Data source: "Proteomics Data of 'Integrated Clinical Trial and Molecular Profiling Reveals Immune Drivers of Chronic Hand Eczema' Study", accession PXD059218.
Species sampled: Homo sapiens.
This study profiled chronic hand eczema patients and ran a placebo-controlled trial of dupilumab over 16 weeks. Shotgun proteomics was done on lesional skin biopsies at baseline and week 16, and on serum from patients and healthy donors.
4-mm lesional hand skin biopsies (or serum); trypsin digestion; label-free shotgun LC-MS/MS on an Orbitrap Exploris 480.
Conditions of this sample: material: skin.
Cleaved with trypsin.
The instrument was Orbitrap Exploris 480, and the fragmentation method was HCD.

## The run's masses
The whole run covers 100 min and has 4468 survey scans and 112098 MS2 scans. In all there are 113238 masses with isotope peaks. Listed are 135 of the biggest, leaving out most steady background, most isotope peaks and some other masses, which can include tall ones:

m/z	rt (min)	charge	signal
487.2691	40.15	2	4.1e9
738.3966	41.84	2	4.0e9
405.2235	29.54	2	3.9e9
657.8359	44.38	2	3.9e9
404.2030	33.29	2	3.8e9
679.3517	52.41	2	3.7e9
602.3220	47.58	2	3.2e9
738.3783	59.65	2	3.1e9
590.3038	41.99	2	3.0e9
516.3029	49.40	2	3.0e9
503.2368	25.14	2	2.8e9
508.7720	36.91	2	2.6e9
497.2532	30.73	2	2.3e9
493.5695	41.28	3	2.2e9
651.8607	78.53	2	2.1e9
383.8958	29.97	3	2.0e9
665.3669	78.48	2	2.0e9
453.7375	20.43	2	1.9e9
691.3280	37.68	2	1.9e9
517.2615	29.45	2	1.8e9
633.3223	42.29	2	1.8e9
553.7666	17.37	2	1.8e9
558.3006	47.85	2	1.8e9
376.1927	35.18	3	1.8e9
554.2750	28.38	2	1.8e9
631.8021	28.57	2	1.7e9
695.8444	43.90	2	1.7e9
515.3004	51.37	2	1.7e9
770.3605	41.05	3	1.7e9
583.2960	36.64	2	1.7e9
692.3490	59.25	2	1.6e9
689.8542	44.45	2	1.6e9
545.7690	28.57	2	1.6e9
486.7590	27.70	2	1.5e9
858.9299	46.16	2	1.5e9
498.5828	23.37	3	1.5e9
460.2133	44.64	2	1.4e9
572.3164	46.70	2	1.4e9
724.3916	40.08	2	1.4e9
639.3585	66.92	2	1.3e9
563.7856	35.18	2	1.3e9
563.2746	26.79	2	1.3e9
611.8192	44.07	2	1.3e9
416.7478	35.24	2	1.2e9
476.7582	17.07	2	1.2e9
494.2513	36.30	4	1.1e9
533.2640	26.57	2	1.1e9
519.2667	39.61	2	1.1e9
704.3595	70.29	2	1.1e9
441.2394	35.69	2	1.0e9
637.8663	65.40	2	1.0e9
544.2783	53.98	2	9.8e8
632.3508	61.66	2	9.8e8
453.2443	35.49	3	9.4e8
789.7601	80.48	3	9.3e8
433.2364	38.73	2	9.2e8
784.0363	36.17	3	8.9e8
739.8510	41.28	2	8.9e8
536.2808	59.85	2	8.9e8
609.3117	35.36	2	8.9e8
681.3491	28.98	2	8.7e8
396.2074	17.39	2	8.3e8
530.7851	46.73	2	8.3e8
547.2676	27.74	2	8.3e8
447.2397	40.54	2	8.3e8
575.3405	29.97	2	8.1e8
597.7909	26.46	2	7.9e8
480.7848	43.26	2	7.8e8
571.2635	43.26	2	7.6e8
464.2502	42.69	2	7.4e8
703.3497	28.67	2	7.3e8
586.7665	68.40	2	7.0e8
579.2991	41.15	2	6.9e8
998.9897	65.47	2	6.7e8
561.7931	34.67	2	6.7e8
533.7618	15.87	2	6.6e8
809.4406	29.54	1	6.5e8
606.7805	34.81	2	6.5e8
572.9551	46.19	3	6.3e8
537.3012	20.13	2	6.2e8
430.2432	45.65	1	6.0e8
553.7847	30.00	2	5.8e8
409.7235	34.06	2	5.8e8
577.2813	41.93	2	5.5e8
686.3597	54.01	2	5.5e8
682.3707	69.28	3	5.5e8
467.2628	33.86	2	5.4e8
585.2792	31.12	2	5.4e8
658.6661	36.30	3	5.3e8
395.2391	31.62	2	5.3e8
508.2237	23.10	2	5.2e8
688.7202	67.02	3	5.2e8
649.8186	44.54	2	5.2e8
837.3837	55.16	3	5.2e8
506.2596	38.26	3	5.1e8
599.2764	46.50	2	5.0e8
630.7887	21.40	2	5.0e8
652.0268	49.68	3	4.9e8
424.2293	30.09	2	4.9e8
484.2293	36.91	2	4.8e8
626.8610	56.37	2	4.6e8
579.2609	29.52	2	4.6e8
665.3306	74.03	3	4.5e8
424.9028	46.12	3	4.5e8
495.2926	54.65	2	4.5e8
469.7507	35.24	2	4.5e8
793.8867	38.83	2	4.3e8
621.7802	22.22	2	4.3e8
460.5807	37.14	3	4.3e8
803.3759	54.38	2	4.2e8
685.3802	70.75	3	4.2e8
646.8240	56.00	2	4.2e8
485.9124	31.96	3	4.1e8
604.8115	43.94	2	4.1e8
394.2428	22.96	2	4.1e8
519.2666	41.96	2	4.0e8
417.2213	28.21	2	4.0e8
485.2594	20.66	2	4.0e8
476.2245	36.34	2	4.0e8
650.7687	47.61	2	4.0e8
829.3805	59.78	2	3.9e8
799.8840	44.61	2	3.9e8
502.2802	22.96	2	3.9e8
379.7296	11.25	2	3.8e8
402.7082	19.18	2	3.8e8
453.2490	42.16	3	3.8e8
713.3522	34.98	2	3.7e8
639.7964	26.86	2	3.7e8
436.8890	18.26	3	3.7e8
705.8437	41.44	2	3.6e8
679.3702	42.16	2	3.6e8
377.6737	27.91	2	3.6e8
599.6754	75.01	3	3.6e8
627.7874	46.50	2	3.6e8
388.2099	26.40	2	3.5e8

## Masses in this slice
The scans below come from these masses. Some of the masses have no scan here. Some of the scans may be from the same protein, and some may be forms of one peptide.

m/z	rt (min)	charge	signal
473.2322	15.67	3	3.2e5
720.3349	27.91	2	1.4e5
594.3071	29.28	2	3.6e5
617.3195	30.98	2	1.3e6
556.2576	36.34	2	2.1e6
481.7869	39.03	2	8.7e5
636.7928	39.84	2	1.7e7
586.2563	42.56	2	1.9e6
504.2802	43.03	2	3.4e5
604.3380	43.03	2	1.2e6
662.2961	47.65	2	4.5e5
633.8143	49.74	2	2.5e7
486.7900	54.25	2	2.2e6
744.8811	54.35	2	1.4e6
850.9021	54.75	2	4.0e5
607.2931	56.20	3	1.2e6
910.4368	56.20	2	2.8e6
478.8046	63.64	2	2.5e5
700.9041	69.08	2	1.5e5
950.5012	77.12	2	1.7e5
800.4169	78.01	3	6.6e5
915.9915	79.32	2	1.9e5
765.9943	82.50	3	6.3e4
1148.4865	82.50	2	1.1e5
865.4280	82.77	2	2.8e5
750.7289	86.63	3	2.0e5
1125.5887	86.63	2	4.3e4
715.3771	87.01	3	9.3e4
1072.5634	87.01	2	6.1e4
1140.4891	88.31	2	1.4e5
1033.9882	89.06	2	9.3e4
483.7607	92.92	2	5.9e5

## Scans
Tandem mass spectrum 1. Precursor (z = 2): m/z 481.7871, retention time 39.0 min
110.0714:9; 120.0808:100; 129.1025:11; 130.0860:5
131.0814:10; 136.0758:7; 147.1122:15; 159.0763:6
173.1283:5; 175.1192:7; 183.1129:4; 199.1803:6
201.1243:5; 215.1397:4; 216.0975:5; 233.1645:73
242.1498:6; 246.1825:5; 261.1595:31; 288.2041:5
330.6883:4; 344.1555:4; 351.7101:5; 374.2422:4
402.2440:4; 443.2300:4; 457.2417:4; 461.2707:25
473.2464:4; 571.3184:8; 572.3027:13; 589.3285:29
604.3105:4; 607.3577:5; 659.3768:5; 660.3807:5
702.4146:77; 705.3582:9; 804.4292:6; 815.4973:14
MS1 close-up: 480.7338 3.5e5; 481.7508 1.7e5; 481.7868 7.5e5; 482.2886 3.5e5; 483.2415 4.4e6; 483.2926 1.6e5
Peptide: FLIQSQVK, 0.99
Source protein: Cytosolic phospholipase A2 delta (PLA2G4D, Q86XP0)
Ions assigned: imm F at 120.0808 | y6 at 702.4146 | a2 at 233.1645 | b2 at 261.1595 | b5 at 589.3285 | y4 at 461.2707 | y1 at 147.1122 | y7 at 815.4973 | b5-NH3 at 572.3027 | y1-H2O at 129.1025 | b5-H2O at 571.3184 | IQ internal at 242.1498 | y1-NH3 at 130.0860 | y6++ at 351.7101 | y2 at 246.1825 | QS internal at 216.0975 | b3 at 374.2422 | IQSQ internal at 457.2417 | QSQ internal at 344.1555

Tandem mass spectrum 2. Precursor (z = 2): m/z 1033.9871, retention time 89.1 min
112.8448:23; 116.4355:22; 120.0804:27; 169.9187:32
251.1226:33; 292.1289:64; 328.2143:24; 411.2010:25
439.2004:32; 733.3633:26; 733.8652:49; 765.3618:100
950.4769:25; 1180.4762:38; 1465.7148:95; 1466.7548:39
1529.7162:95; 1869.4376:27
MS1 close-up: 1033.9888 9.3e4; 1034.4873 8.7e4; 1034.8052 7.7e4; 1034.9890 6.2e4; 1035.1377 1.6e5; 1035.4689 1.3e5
Peptide: YGAFVPPELFGSEFFM(ox)GR, 0.60
Source protein: Cytosolic phospholipase A2 delta (PLA2G4D, Q86XP0), if the peptide is right
Ions assigned: y13++ at 765.3618 | y13 at 1529.7162 | y13-CH4SO at 1465.7148 | b3 at 292.1289 | b4 at 439.2004 | imm F at 120.0804 | y13-CH4SO++ at 733.3633 | a4 at 411.2010

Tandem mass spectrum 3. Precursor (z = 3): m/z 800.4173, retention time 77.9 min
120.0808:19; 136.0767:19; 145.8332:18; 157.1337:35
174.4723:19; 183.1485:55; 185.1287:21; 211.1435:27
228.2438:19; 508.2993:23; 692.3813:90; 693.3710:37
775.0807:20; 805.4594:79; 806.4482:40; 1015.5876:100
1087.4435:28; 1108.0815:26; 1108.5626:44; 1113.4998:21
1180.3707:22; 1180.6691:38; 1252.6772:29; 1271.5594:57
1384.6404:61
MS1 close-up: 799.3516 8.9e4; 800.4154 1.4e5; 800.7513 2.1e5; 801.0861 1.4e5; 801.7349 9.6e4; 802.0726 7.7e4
Peptide: IANDNSLNHEYLPILGLAEFR, 0.90
Source protein: Aspartate aminotransferase, cytoplasmic (GOT1, P17174)
Ions assigned: y9 at 1015.5876 | y6 at 692.3813 | y7 at 805.4594 | b12 at 1384.6404 | b11 at 1271.5594 | LP-CO internal at 183.1485 | a2 at 157.1337 | LP internal at 211.1435 | y19++ at 1108.0815 | y9++ at 508.2993 | b2 at 185.1287 | imm Y at 136.0767 | imm F at 120.0808

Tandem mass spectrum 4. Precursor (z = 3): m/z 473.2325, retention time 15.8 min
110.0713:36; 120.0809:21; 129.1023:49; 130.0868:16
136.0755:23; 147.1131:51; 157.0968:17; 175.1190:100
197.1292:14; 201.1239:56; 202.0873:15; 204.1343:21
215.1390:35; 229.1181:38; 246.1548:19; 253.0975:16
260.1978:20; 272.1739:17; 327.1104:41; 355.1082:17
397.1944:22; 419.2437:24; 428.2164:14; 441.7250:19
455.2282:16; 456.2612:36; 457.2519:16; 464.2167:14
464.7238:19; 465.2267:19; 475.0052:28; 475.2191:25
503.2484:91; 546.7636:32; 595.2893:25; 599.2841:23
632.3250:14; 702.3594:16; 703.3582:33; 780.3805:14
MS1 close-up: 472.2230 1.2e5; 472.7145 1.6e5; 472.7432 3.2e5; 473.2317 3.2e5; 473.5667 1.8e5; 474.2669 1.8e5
Peptide: VEPSPQDQHQPR, 0.99
Source protein: Cytosolic phospholipase A2 delta (PLA2G4D, Q86XP0)
Ions assigned: y1 at 175.1190 | y8++ at 503.2484 | a2 at 201.1239 | b2 at 229.1181 | imm H at 110.0713 | y9++ at 546.7636 | y10++ at 595.2893 | y10+++ at 397.1944 | y2 at 272.1739 | y6 at 780.3805

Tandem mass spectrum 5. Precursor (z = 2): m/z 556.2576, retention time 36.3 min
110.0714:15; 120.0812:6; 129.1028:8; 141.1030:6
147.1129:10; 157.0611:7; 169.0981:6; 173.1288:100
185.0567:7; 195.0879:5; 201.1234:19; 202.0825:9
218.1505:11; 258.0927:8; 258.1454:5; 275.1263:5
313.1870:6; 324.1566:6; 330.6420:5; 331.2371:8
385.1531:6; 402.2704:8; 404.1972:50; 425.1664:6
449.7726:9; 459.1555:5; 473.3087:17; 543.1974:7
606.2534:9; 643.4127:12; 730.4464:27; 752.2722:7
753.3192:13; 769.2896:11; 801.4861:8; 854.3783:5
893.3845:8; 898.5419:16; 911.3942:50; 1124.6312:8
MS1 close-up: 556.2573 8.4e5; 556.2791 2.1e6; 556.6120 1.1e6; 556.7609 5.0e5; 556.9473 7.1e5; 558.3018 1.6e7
Peptide: SIGTFSDPC(cam)K, 0.99
Source protein: Corneodesmosin (CDSN, Q15517)
Ions assigned: a2 at 173.1288 | y8 at 911.3942 | y3 at 404.1972 | b2 at 201.1234 | y6 at 753.3192 | y1 at 147.1129 | y5 at 606.2534 | y8-H2O at 893.3845 | y1-H2O at 129.1028 | PC(cam) internal at 258.0927 | imm F at 120.0812 | y7 at 854.3783 | b3 at 258.1454

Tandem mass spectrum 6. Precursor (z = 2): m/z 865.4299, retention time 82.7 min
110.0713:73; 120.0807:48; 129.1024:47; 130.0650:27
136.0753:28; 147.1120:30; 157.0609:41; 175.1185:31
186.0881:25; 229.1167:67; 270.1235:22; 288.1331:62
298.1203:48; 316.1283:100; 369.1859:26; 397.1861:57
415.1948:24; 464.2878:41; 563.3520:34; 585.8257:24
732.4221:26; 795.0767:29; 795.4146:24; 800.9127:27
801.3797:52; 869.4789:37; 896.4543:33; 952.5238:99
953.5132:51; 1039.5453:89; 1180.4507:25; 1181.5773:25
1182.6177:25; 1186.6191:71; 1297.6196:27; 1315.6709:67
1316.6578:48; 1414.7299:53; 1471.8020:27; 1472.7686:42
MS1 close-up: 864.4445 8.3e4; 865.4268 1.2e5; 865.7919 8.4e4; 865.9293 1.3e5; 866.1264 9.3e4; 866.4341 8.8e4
Peptide: EWVEFSPYEVGFLK, 0.99
Source protein: Cytosolic phospholipase A2 delta (PLA2G4D, Q86XP0)
Ions assigned: b2 at 316.1283 | y8 at 952.5238 | y9 at 1039.5453 | y10 at 1186.6191 | y11 at 1315.6709 | VE internal at 229.1167 | a2 at 288.1331 | b3-H2O at 397.1861 | y12 at 1414.7299 | b2-H2O at 298.1203 | imm F at 120.0807 | y1-H2O at 129.1024 | y4 at 464.2878 | y5 at 563.3520 | y1 at 147.1120 | imm Y at 136.0753 | y13++ at 800.9127 | b3 at 415.1948

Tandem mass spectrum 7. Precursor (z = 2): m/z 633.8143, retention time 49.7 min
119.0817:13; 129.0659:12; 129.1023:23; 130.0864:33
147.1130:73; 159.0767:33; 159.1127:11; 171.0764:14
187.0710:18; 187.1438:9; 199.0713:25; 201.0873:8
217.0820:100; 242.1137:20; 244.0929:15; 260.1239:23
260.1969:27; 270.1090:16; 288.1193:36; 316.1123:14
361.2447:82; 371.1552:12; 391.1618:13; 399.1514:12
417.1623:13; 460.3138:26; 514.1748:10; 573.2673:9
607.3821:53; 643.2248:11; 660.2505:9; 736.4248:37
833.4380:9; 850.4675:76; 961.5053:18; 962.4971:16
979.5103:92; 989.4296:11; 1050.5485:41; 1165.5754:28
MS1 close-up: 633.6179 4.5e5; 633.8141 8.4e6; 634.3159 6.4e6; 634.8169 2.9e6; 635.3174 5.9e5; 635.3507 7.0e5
Peptide: TGETNDFELLK, 0.99
Source protein: Putative RRN3-like protein RRN3P2 (RRN3P2, A6NIE6)
Ions assigned: y8 at 979.5103 | y1 at 147.1130 | b3 at 288.1193 | b2 at 159.0767 | y1-NH3 at 130.0864 | y10 at 1165.5754 | y2 at 260.1969 | a3 at 260.1239 | y1-H2O at 129.1023 | y8-H2O at 961.5053 | b3-H2O at 270.1090 | b4-H2O at 371.1552 | b9-H2O at 989.4296

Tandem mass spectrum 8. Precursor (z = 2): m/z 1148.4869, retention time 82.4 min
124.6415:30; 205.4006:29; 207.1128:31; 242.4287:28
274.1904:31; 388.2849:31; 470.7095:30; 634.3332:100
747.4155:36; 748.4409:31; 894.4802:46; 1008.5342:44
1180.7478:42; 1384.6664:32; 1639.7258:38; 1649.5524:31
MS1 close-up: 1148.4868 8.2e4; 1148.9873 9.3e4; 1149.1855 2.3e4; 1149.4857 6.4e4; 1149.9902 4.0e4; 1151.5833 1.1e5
Peptide: YANEDGDM(ox)DFNNFISC(cam)LVR, 0.90
Source protein: Calpain small subunit 2 (CAPNS2, Q96L46)
Ions assigned: y5 at 634.3332 | y7 at 894.4802 | y8 at 1008.5342 | y6 at 747.4155 | y11 at 1384.6664 | a2 at 207.1128 | y2 at 274.1904

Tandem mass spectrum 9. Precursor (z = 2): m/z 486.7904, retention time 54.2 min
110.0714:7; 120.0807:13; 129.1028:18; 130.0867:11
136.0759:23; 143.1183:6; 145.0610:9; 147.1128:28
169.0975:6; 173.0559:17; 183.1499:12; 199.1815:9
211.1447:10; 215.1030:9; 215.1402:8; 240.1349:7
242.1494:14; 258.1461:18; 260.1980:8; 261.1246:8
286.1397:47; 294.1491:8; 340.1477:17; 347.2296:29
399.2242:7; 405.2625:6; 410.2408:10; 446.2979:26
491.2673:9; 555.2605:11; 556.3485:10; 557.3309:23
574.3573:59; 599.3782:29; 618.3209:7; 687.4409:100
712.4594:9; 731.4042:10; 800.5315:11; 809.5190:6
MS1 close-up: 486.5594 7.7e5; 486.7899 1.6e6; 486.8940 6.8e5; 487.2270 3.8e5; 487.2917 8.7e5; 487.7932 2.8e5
Peptide: DGLIQVSIK, 0.99
Source protein: Calpain small subunit 2 (CAPNS2, Q96L46)
Ions assigned: y6 at 687.4409 | y5 at 574.3573 | b3 at 286.1397 | y3 at 347.2296 | y1 at 147.1128 | y4 at 446.2979 | y5-NH3 at 557.3309 | y1-H2O at 129.1028 | a3 at 258.1461 | b2 at 173.0559 | IQ internal at 242.1494 | y1-NH3 at 130.0867 | y7 at 800.5315 | y5-H2O at 556.3485 | a2 at 145.0610 | y2 at 260.1980 | y4-NH3++ at 215.1402 | b4 at 399.2242

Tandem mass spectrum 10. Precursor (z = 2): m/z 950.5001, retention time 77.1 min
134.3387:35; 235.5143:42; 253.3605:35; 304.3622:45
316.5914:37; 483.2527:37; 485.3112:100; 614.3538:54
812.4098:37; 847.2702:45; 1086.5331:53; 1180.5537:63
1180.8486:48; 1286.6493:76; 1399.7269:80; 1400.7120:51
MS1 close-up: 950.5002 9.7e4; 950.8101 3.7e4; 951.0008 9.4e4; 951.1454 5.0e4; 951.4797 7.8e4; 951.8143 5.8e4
Peptide: TSAAGIISLLDEDEPQLK, 0.90
Source protein: 26S proteasome non-ATPase regulatory subunit 1 (PSMD1, Q99460)
Ions assigned: y4 at 485.3112 | y12 at 1399.7269 | b13 at 1286.6493 | b7 at 614.3538 | y9 at 1086.5331 | b6-H2O at 483.2527

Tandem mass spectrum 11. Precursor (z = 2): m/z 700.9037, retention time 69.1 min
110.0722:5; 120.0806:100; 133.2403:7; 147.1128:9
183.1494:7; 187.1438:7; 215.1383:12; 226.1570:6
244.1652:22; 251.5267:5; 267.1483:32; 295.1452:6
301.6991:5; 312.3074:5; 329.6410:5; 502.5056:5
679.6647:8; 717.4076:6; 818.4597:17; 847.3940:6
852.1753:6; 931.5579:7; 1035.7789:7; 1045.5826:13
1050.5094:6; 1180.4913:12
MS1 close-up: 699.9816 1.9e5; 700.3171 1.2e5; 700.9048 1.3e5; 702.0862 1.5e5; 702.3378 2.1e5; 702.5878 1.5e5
Peptide: EILNLTSELLQK, 0.90
Source protein: Actin-histidine N-methyltransferase (SETD3, Q86TU7)
Ions assigned: y7 at 818.4597 | y9 at 1045.5826 | a2 at 215.1383 | y1 at 147.1128 | y8 at 931.5579 | y6 at 717.4076

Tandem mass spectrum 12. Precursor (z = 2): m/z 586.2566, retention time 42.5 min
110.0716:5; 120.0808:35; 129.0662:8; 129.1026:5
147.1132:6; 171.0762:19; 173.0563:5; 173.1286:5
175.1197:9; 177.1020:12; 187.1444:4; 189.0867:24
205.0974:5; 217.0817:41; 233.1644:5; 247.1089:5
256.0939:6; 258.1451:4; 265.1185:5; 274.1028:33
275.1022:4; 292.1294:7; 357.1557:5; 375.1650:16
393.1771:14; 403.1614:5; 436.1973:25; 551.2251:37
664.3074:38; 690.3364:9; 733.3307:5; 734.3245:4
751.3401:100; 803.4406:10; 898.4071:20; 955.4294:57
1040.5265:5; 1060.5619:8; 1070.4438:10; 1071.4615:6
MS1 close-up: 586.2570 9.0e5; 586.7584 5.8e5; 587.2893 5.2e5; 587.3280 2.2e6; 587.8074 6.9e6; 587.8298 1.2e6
Peptide: TDGFSLDTC(cam)R, 0.99
Source protein: Calpain small subunit 2 (CAPNS2, Q96L46)
Ions assigned: y6 at 751.3401 | y8 at 955.4294 | b2 at 217.0817 | y5 at 664.3074 | y4 at 551.2251 | imm F at 120.0808 | b3 at 274.1028 | y3 at 436.1973 | a2 at 189.0867 | y7 at 898.4071 | GF-CO internal at 177.1020 | y1 at 175.1197 | GFS internal at 292.1294 | b3-H2O at 256.0939 | GF internal at 205.0974 | y6-H2O at 733.3307 | b4-H2O at 403.1614 | DG internal at 173.0563

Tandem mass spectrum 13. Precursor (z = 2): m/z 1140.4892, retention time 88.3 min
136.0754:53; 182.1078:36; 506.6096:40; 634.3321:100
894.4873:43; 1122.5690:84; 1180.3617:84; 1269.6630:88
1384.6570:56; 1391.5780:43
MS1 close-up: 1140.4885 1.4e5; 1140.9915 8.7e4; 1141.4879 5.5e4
Compared with scan 8, the neutral mass is about 16.00 Da lighter. Recurring here: that scan's y5, y7 and y11.
Peptide: YANEDGDMDFNNFISC(cam)LVR, 0.90
Source protein: Calpain small subunit 2 (CAPNS2, Q96L46)
Ions assigned: y5 at 634.3321 | y10 at 1269.6630 | y9 at 1122.5690 | y11 at 1384.6570 | imm Y at 136.0754 | y7 at 894.4873

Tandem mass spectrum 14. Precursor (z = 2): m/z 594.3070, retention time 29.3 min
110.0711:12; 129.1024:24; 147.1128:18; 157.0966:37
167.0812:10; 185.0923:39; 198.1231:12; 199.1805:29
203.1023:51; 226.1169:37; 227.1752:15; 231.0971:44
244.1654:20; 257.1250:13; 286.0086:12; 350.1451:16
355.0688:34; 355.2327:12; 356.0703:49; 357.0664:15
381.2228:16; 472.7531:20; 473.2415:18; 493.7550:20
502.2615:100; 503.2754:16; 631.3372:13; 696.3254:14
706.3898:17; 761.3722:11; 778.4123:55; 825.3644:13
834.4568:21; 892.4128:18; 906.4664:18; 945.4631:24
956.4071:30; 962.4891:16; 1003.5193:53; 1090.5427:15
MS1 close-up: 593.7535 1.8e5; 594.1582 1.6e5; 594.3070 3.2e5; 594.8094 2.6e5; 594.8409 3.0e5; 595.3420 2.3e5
Peptide: PSPQFQEQVK, 0.99
Source protein: 2'-5'-oligoadenylate synthase 3 (OAS3, Q9Y6K5)
Ions assigned: y8++ at 502.2615 | y6 at 778.4123 | y8 at 1003.5193 | b2 at 185.0923 | PQ internal at 226.1169 | a2 at 157.0966 | y1-H2O at 129.1024 | y8-NH3++ at 493.7550 | y1 at 147.1128 | y7 at 906.4664 | y4 at 503.2754 | y9 at 1090.5427 | y5 at 631.3372 | PQ-CO internal at 198.1231 | y6-NH3 at 761.3722 | b2-H2O at 167.0812

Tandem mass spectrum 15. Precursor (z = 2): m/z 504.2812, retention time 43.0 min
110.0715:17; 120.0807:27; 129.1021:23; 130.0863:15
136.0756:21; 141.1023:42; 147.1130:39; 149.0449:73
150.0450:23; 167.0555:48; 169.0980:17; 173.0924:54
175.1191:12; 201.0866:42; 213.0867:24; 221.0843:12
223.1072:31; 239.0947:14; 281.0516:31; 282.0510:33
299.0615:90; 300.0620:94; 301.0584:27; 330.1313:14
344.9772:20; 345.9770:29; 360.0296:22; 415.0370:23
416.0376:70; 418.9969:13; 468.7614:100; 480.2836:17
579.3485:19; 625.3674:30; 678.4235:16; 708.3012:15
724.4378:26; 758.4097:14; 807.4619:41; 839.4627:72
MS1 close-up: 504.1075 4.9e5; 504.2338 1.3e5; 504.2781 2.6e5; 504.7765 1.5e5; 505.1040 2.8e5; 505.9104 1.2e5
Peptide: APDVDLHLK, 0.99
Source protein: Neuroblast differentiation-associated protein AHNAK (AHNAK, Q09666)
Ions assigned: y8++ at 468.7614 | y7 at 839.4627 | a2 at 141.1023 | y1 at 147.1130 | y5 at 625.3674 | y6 at 724.4378 | y1-H2O at 129.1021 | b2 at 169.0980 | imm H at 110.0715 | y1-NH3 at 130.0863 | DVD internal at 330.1313

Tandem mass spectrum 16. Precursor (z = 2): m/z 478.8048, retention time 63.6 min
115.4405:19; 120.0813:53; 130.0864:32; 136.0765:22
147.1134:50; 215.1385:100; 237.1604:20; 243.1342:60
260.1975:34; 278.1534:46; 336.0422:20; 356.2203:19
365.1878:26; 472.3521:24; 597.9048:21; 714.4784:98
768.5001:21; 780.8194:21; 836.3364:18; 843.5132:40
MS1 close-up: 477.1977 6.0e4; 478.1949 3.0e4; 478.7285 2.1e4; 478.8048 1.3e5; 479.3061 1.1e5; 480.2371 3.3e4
Peptide: LELELVLK, 0.99
Source protein: Cytosolic phospholipase A2 delta (PLA2G4D, Q86XP0)
Ions assigned: a2 at 215.1385 | y6 at 714.4784 | b2 at 243.1342 | y1 at 147.1134 | y7 at 843.5132 | y2 at 260.1975 | y1-NH3 at 130.0864 | y4 at 472.3521 | b3 at 356.2203

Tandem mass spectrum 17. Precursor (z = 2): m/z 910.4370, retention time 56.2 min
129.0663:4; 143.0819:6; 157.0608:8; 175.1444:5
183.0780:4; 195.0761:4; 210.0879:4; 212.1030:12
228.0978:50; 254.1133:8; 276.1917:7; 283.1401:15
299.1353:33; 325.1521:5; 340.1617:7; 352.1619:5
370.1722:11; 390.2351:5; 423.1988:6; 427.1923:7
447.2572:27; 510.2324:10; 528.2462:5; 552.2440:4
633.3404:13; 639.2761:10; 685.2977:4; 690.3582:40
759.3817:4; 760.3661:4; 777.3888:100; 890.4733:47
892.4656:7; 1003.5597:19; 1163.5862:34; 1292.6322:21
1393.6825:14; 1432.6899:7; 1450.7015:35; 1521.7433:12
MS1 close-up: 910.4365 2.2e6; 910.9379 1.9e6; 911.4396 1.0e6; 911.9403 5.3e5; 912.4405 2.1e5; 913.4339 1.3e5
Peptide: NPQSTEPVLGGGEPPFHG, 0.85
Source protein: Haloacid dehalogenase-like hydrolase domain-containing 5 (HDHD5, Q9BXW7)
Ions assigned: y12 at 1163.5862 | y13 at 1292.6322 | y14 at 1393.6825 | b2 at 212.1030 | b5-H2O at 510.2324 | b6-H2O at 639.2761 | b3 at 340.1617 | b4 at 427.1923 | b5 at 528.2462 | b2-NH3 at 195.0761

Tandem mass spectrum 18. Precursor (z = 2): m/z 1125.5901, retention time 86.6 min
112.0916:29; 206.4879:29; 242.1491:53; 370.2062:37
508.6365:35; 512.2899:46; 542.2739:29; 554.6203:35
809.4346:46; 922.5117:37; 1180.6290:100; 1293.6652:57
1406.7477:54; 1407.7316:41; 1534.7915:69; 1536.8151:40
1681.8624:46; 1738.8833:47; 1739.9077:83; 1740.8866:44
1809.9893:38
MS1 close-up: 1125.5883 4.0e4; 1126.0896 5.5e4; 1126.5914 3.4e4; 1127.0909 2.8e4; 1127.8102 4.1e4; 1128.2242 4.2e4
Peptide: GALQAAGFQLNEQLYQMIVR, 0.90
Source protein: Calpain small subunit 2 (CAPNS2, Q96L46)
Ions assigned: y12 at 1534.7915 | y10 at 1293.6652 | y11 at 1406.7477 | b3 at 242.1491 | y14 at 1738.8833 | b6 at 512.2899 | y13 at 1681.8624 | y6 at 809.4346 | b4 at 370.2062 | y7 at 922.5117

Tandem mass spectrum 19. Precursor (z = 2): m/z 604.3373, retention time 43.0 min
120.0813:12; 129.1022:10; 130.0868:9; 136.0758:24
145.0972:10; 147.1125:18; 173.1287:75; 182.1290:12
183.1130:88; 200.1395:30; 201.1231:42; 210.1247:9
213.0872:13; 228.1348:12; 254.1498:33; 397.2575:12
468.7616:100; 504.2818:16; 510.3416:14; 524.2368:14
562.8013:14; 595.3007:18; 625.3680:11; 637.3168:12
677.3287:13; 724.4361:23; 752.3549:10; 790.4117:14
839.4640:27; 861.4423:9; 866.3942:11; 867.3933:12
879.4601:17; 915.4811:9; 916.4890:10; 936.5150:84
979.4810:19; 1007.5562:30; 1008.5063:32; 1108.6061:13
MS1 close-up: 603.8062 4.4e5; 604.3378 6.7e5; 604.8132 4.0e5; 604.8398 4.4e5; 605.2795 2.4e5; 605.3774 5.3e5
Relative to scan 15, the neutral mass is about 200.11 Da heavier. The two peak together, so the shorter may have broken off the longer in the ion source. The peaks in common include scan 15's y1, y5, y6, y7 and y8++.
Peptide: VTAPDVDLHLK, 0.99
Source protein: Neuroblast differentiation-associated protein AHNAK (AHNAK, Q09666)
Ions assigned: y8++ at 468.7616 | b2-H2O at 183.1130 | y8 at 936.5150 | a2 at 173.1287 | b2 at 201.1231 | b3-H2O at 254.1498 | y9 at 1007.5562 | y7 at 839.4640 | y6 at 724.4361 | y1 at 147.1125 | y9++ at 504.2818 | y4 at 510.3416 | y10 at 1108.6061 | PD internal at 213.0872 | PDVDLH internal at 677.3287 | y3 at 397.2575 | y5 at 625.3680 | y1-H2O at 129.1022 | y1-NH3 at 130.0868

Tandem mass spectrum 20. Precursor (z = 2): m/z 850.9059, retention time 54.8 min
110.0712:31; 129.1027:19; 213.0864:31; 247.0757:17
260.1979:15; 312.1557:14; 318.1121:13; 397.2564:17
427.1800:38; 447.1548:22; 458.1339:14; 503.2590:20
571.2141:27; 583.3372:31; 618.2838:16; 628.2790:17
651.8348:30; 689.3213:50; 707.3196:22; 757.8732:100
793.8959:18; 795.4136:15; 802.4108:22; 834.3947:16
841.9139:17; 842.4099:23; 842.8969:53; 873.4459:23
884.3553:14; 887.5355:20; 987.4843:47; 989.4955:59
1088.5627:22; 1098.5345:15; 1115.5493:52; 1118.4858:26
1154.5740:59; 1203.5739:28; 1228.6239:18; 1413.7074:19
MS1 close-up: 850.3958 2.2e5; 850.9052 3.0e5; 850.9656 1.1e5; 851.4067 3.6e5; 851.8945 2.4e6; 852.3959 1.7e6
Peptide: DAPDVDVHGPDWHLK, 0.99
Source protein: Neuroblast differentiation-associated protein AHNAK (AHNAK, Q09666)
Ions assigned: y13++ at 757.8732 | y8 at 989.4955 | PDVD internal at 427.1800 | imm H at 110.0712 | y4 at 583.3372 | y11++ at 651.8348 | b11 at 1118.4858 | y9 at 1088.5627 | y1-H2O at 129.1027 | y3 at 397.2564 | y2 at 260.1979 | y6 at 795.4136 | PDV internal at 312.1557

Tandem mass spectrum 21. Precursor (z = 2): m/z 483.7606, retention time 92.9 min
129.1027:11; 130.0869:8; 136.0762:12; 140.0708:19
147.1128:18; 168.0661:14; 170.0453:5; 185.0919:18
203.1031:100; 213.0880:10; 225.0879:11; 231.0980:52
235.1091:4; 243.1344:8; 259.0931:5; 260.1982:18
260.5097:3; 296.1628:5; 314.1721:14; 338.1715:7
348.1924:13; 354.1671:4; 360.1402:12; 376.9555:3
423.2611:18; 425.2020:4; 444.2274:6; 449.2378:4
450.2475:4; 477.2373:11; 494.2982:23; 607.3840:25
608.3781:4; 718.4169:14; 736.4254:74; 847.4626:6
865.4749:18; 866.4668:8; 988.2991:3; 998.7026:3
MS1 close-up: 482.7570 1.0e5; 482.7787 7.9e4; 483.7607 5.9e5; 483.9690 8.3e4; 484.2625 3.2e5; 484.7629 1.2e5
Peptide: ETIESLFK, 0.15; or ETIESIFK, 0.15
The sequence fits with Ile and with Leu.
Source protein: Bridge-like lipid transfer protein family member 3B (BLTP3B, A0JNW5) (or a close relative), if the peptide is right
Ions assigned under the best match: a2 at 203.1031 | y6 at 736.4254 | b2 at 231.0980 | y4 at 494.2982 | y1 at 147.1128 | y6-H2O at 718.4169 | SLF internal at 348.1924 | ESLF internal at 477.2373 | y1-H2O at 129.1027 | b2-H2O at 213.0880 | IE internal at 243.1344 | y1-NH3 at 130.0869

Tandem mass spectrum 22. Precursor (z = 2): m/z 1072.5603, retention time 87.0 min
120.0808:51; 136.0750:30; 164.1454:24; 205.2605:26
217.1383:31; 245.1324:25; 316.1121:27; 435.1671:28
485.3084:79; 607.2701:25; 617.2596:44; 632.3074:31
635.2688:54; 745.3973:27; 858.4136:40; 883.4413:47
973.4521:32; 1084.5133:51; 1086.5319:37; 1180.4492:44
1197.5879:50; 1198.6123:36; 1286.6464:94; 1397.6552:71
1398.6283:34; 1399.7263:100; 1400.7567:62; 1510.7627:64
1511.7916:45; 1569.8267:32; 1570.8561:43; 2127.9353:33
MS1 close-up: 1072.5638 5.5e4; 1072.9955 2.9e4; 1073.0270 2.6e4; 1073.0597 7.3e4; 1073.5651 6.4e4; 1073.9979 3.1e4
Against scan 10, the neutral mass is about 244.12 Da heavier. Shared peaks include scan 10's y4, y9 and y12.
Peptide: MITSAAGIISLLDEDEPQLK, 0.90
Source protein: 26S proteasome non-ATPase regulatory subunit 1 (PSMD1, Q99460)
Ions assigned: y12 at 1399.7263 | y11 at 1286.6464 | y4 at 485.3084 | y7 at 858.4136 | y9 at 1086.5319 | y14 at 1569.8267 | y8 at 973.4521 | b7 at 632.3074 | a2 at 217.1383 | b8 at 745.3973 | b2 at 245.1324

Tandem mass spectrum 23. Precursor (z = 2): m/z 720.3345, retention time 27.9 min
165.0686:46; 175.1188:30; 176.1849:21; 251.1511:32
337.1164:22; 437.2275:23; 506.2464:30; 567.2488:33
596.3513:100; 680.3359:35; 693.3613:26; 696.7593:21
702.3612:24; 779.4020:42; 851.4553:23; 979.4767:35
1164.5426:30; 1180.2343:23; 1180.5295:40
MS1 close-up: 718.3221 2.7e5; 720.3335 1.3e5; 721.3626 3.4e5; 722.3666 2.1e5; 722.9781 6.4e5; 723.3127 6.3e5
Peptide: M(ox)QGQEAVLAM(ox)SSR, 0.90
Source protein: Splicing factor 3B subunit 3 (SF3B3, Q15393)
Ions assigned: y7 at 779.4020 | y9 at 979.4767 | y6 at 680.3359 | y5 at 567.2488 | y1 at 175.1188 | y11 at 1164.5426

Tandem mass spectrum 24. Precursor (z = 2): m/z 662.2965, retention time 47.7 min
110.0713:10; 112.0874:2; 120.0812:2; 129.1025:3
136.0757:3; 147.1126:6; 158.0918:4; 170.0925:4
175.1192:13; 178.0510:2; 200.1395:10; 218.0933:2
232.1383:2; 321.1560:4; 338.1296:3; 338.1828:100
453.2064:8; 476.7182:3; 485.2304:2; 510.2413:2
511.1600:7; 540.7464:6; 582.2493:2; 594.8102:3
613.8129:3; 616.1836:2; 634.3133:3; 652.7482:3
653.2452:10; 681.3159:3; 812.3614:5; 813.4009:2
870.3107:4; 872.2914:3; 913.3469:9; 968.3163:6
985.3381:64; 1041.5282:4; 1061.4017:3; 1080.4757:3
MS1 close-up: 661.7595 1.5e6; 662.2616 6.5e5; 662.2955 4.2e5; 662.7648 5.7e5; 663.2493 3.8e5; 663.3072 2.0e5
Peptide: KDSFTYEDYR, 0.99
Source protein: Actin-histidine N-methyltransferase (SETD3, Q86TU7)
Ions assigned: y2 at 338.1828 | y1 at 175.1192 | y3 at 453.2064 | y2-NH3 at 321.1560 | y1-NH3 at 158.0918 | imm Y at 136.0757 | y8 at 1080.4757 | imm R-NH3 at 112.0874 | y4 at 582.2493 | imm F at 120.0812

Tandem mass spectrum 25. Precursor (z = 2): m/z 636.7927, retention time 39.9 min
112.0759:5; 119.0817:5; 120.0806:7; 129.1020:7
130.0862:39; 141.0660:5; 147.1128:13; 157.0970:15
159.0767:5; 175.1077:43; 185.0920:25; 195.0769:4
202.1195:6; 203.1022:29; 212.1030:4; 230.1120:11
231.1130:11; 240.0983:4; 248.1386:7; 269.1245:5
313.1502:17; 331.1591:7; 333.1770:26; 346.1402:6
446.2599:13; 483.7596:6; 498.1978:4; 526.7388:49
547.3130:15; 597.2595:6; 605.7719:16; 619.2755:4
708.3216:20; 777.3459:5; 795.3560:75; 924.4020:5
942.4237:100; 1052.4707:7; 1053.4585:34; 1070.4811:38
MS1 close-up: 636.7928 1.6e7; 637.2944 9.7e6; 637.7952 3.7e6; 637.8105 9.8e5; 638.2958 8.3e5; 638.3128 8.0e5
Peptide: TYQQHHEAMK, 0.90
Source protein: Centrosomal protein of 152 kDa (CEP152, O94986)
Ions assigned: b6 at 795.3560 | y1-NH3 at 130.0862 | y1 at 147.1128 | y1-H2O at 129.1020 | b6-H2O at 777.3459 | b7 at 924.4020

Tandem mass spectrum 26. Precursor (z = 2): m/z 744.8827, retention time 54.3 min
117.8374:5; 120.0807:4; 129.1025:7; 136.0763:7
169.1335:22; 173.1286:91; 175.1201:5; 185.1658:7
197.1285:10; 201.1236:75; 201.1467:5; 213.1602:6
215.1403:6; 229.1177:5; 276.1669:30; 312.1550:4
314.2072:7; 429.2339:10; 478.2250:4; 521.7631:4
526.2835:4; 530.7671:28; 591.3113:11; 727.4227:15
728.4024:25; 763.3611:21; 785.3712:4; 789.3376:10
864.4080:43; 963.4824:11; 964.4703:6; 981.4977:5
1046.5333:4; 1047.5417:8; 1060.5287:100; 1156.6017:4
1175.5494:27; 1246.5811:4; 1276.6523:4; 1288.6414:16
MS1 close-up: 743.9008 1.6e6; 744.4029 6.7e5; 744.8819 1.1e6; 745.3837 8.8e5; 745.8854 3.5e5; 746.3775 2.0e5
Peptide: TVLDPVTGDLSDTR, 0.99
Source protein: Splicing factor 3B subunit 3 (SF3B3, Q15393)
Ions assigned: y10 at 1060.5287 | a2 at 173.1286 | b2 at 201.1236 | y8 at 864.4080 | y2 at 276.1669 | y10++ at 530.7671 | y11 at 1175.5494 | PV-CO internal at 169.1335 | y7 at 763.3611 | y12 at 1288.6414 | y5 at 591.3113 | y9 at 963.4824 | b4 at 429.2339 | PV internal at 197.1285 | b3 at 314.2072 | VL-CO internal at 185.1658 | VL internal at 213.1602 | LD internal at 229.1177 | y1 at 175.1201 | y10-H2O++ at 521.7631 | DPV internal at 312.1550 | y4 at 478.2250 | b5 at 526.2835

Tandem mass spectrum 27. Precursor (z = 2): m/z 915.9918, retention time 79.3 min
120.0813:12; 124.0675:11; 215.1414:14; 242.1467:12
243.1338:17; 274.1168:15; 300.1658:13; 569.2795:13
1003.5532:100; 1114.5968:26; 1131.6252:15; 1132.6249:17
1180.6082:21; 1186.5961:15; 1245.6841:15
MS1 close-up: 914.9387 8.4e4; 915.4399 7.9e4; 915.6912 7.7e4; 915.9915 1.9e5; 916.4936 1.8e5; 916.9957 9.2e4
Peptide: LEASWLQPGTALAQAFK, 0.60
Source protein: Cytosolic phospholipase A2 delta (PLA2G4D, Q86XP0), if the peptide is right
Ions assigned: y10 at 1003.5532 | y11-NH3 at 1114.5968 | b2 at 243.1338 | y11 13C at 1132.6249 | y11 at 1131.6252 | SW internal at 274.1168 | a2 at 215.1414 | b5-H2O at 569.2795 | imm F at 120.0813

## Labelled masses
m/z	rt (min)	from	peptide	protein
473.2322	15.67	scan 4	VEPSPQDQHQPR	PLA2G4D
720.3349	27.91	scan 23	M(ox)QGQEAVLAM(ox)SSR	SF3B3
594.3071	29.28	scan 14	PSPQFQEQVK	OAS3
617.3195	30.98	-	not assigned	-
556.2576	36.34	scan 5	SIGTFSDPC(cam)K	CDSN
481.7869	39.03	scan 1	FLIQSQVK	PLA2G4D
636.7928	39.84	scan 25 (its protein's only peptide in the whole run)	TYQQHHEAMK	CEP152 (rests on one peptide)
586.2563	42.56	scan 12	TDGFSLDTC(cam)R	CAPNS2
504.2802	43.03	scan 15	APDVDLHLK	AHNAK
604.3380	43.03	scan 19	VTAPDVDLHLK	AHNAK
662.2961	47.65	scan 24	KDSFTYEDYR	SETD3
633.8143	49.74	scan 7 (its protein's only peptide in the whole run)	TGETNDFELLK	RRN3P2 (rests on one peptide)
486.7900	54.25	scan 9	DGLIQVSIK	CAPNS2
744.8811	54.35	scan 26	TVLDPVTGDLSDTR	SF3B3
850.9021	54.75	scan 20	DAPDVDVHGPDWHLK	AHNAK
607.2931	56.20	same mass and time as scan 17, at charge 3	NPQSTEPVLGGGEPPFHG	HDHD5
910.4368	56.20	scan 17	NPQSTEPVLGGGEPPFHG	HDHD5
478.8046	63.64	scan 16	LELELVLK	PLA2G4D
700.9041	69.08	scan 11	EILNLTSELLQK	SETD3
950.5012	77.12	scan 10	TSAAGIISLLDEDEPQLK	PSMD1
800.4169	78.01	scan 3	IANDNSLNHEYLPILGLAEFR	GOT1
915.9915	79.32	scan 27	LEASWLQPGTALAQAFK (uncertain)	PLA2G4D, if the peptide is right
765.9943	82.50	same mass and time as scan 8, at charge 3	YANEDGDM(ox)DFNNFISC(cam)LVR	CAPNS2
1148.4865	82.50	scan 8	YANEDGDM(ox)DFNNFISC(cam)LVR	CAPNS2
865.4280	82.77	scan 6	EWVEFSPYEVGFLK	PLA2G4D
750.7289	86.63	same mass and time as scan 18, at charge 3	GALQAAGFQLNEQLYQMIVR	CAPNS2
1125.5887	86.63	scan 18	GALQAAGFQLNEQLYQMIVR	CAPNS2
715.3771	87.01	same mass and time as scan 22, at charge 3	MITSAAGIISLLDEDEPQLK	PSMD1
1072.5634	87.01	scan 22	MITSAAGIISLLDEDEPQLK	PSMD1
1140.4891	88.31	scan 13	YANEDGDMDFNNFISC(cam)LVR	CAPNS2
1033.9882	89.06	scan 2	YGAFVPPELFGSEFFM(ox)GR (uncertain)	PLA2G4D, if the peptide is right
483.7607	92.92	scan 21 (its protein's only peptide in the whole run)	ETIESLFK (only a guess)	BLTP3B (or a close relative), if the peptide is right (rests on one peptide)

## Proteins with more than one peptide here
- Scans 1, 4, 6 and 16: 4 peptides of Cytosolic phospholipase A2 delta (PLA2G4D, Q86XP0). These scans cover residues 78-85, 183-190, 479-492 and 700-711 of its 818 residues. Scans 2 and 27 may belong here too.
- Scans 8, 9, 12, 13 and 18: 4 peptides of Calpain small subunit 2 (CAPNS2, Q96L46). These scans cover residues 116-125, 176-195, 197-215 and 231-239 of its 248 residues.
- Scans 10 and 22: 2 peptides of 26S proteasome non-ATPase regulatory subunit 1 (PSMD1, Q99460). These scans cover residues 1-20 of its 953 residues.
- Scans 11 and 24: 2 peptides of Actin-histidine N-methyltransferase (SETD3, Q86TU7). These scans cover residues 24-35 and 236-245 of its 594 residues.
- Scans 15, 19 and 20: 3 peptides of Neuroblast differentiation-associated protein AHNAK (AHNAK, Q09666). These scans cover residues 734-748 and 4916-4926 of its 5890 residues.
- Scans 23 and 26: 2 peptides of Splicing factor 3B subunit 3 (SF3B3, Q15393). These scans cover residues 677-690 and 706-718 of its 1217 residues.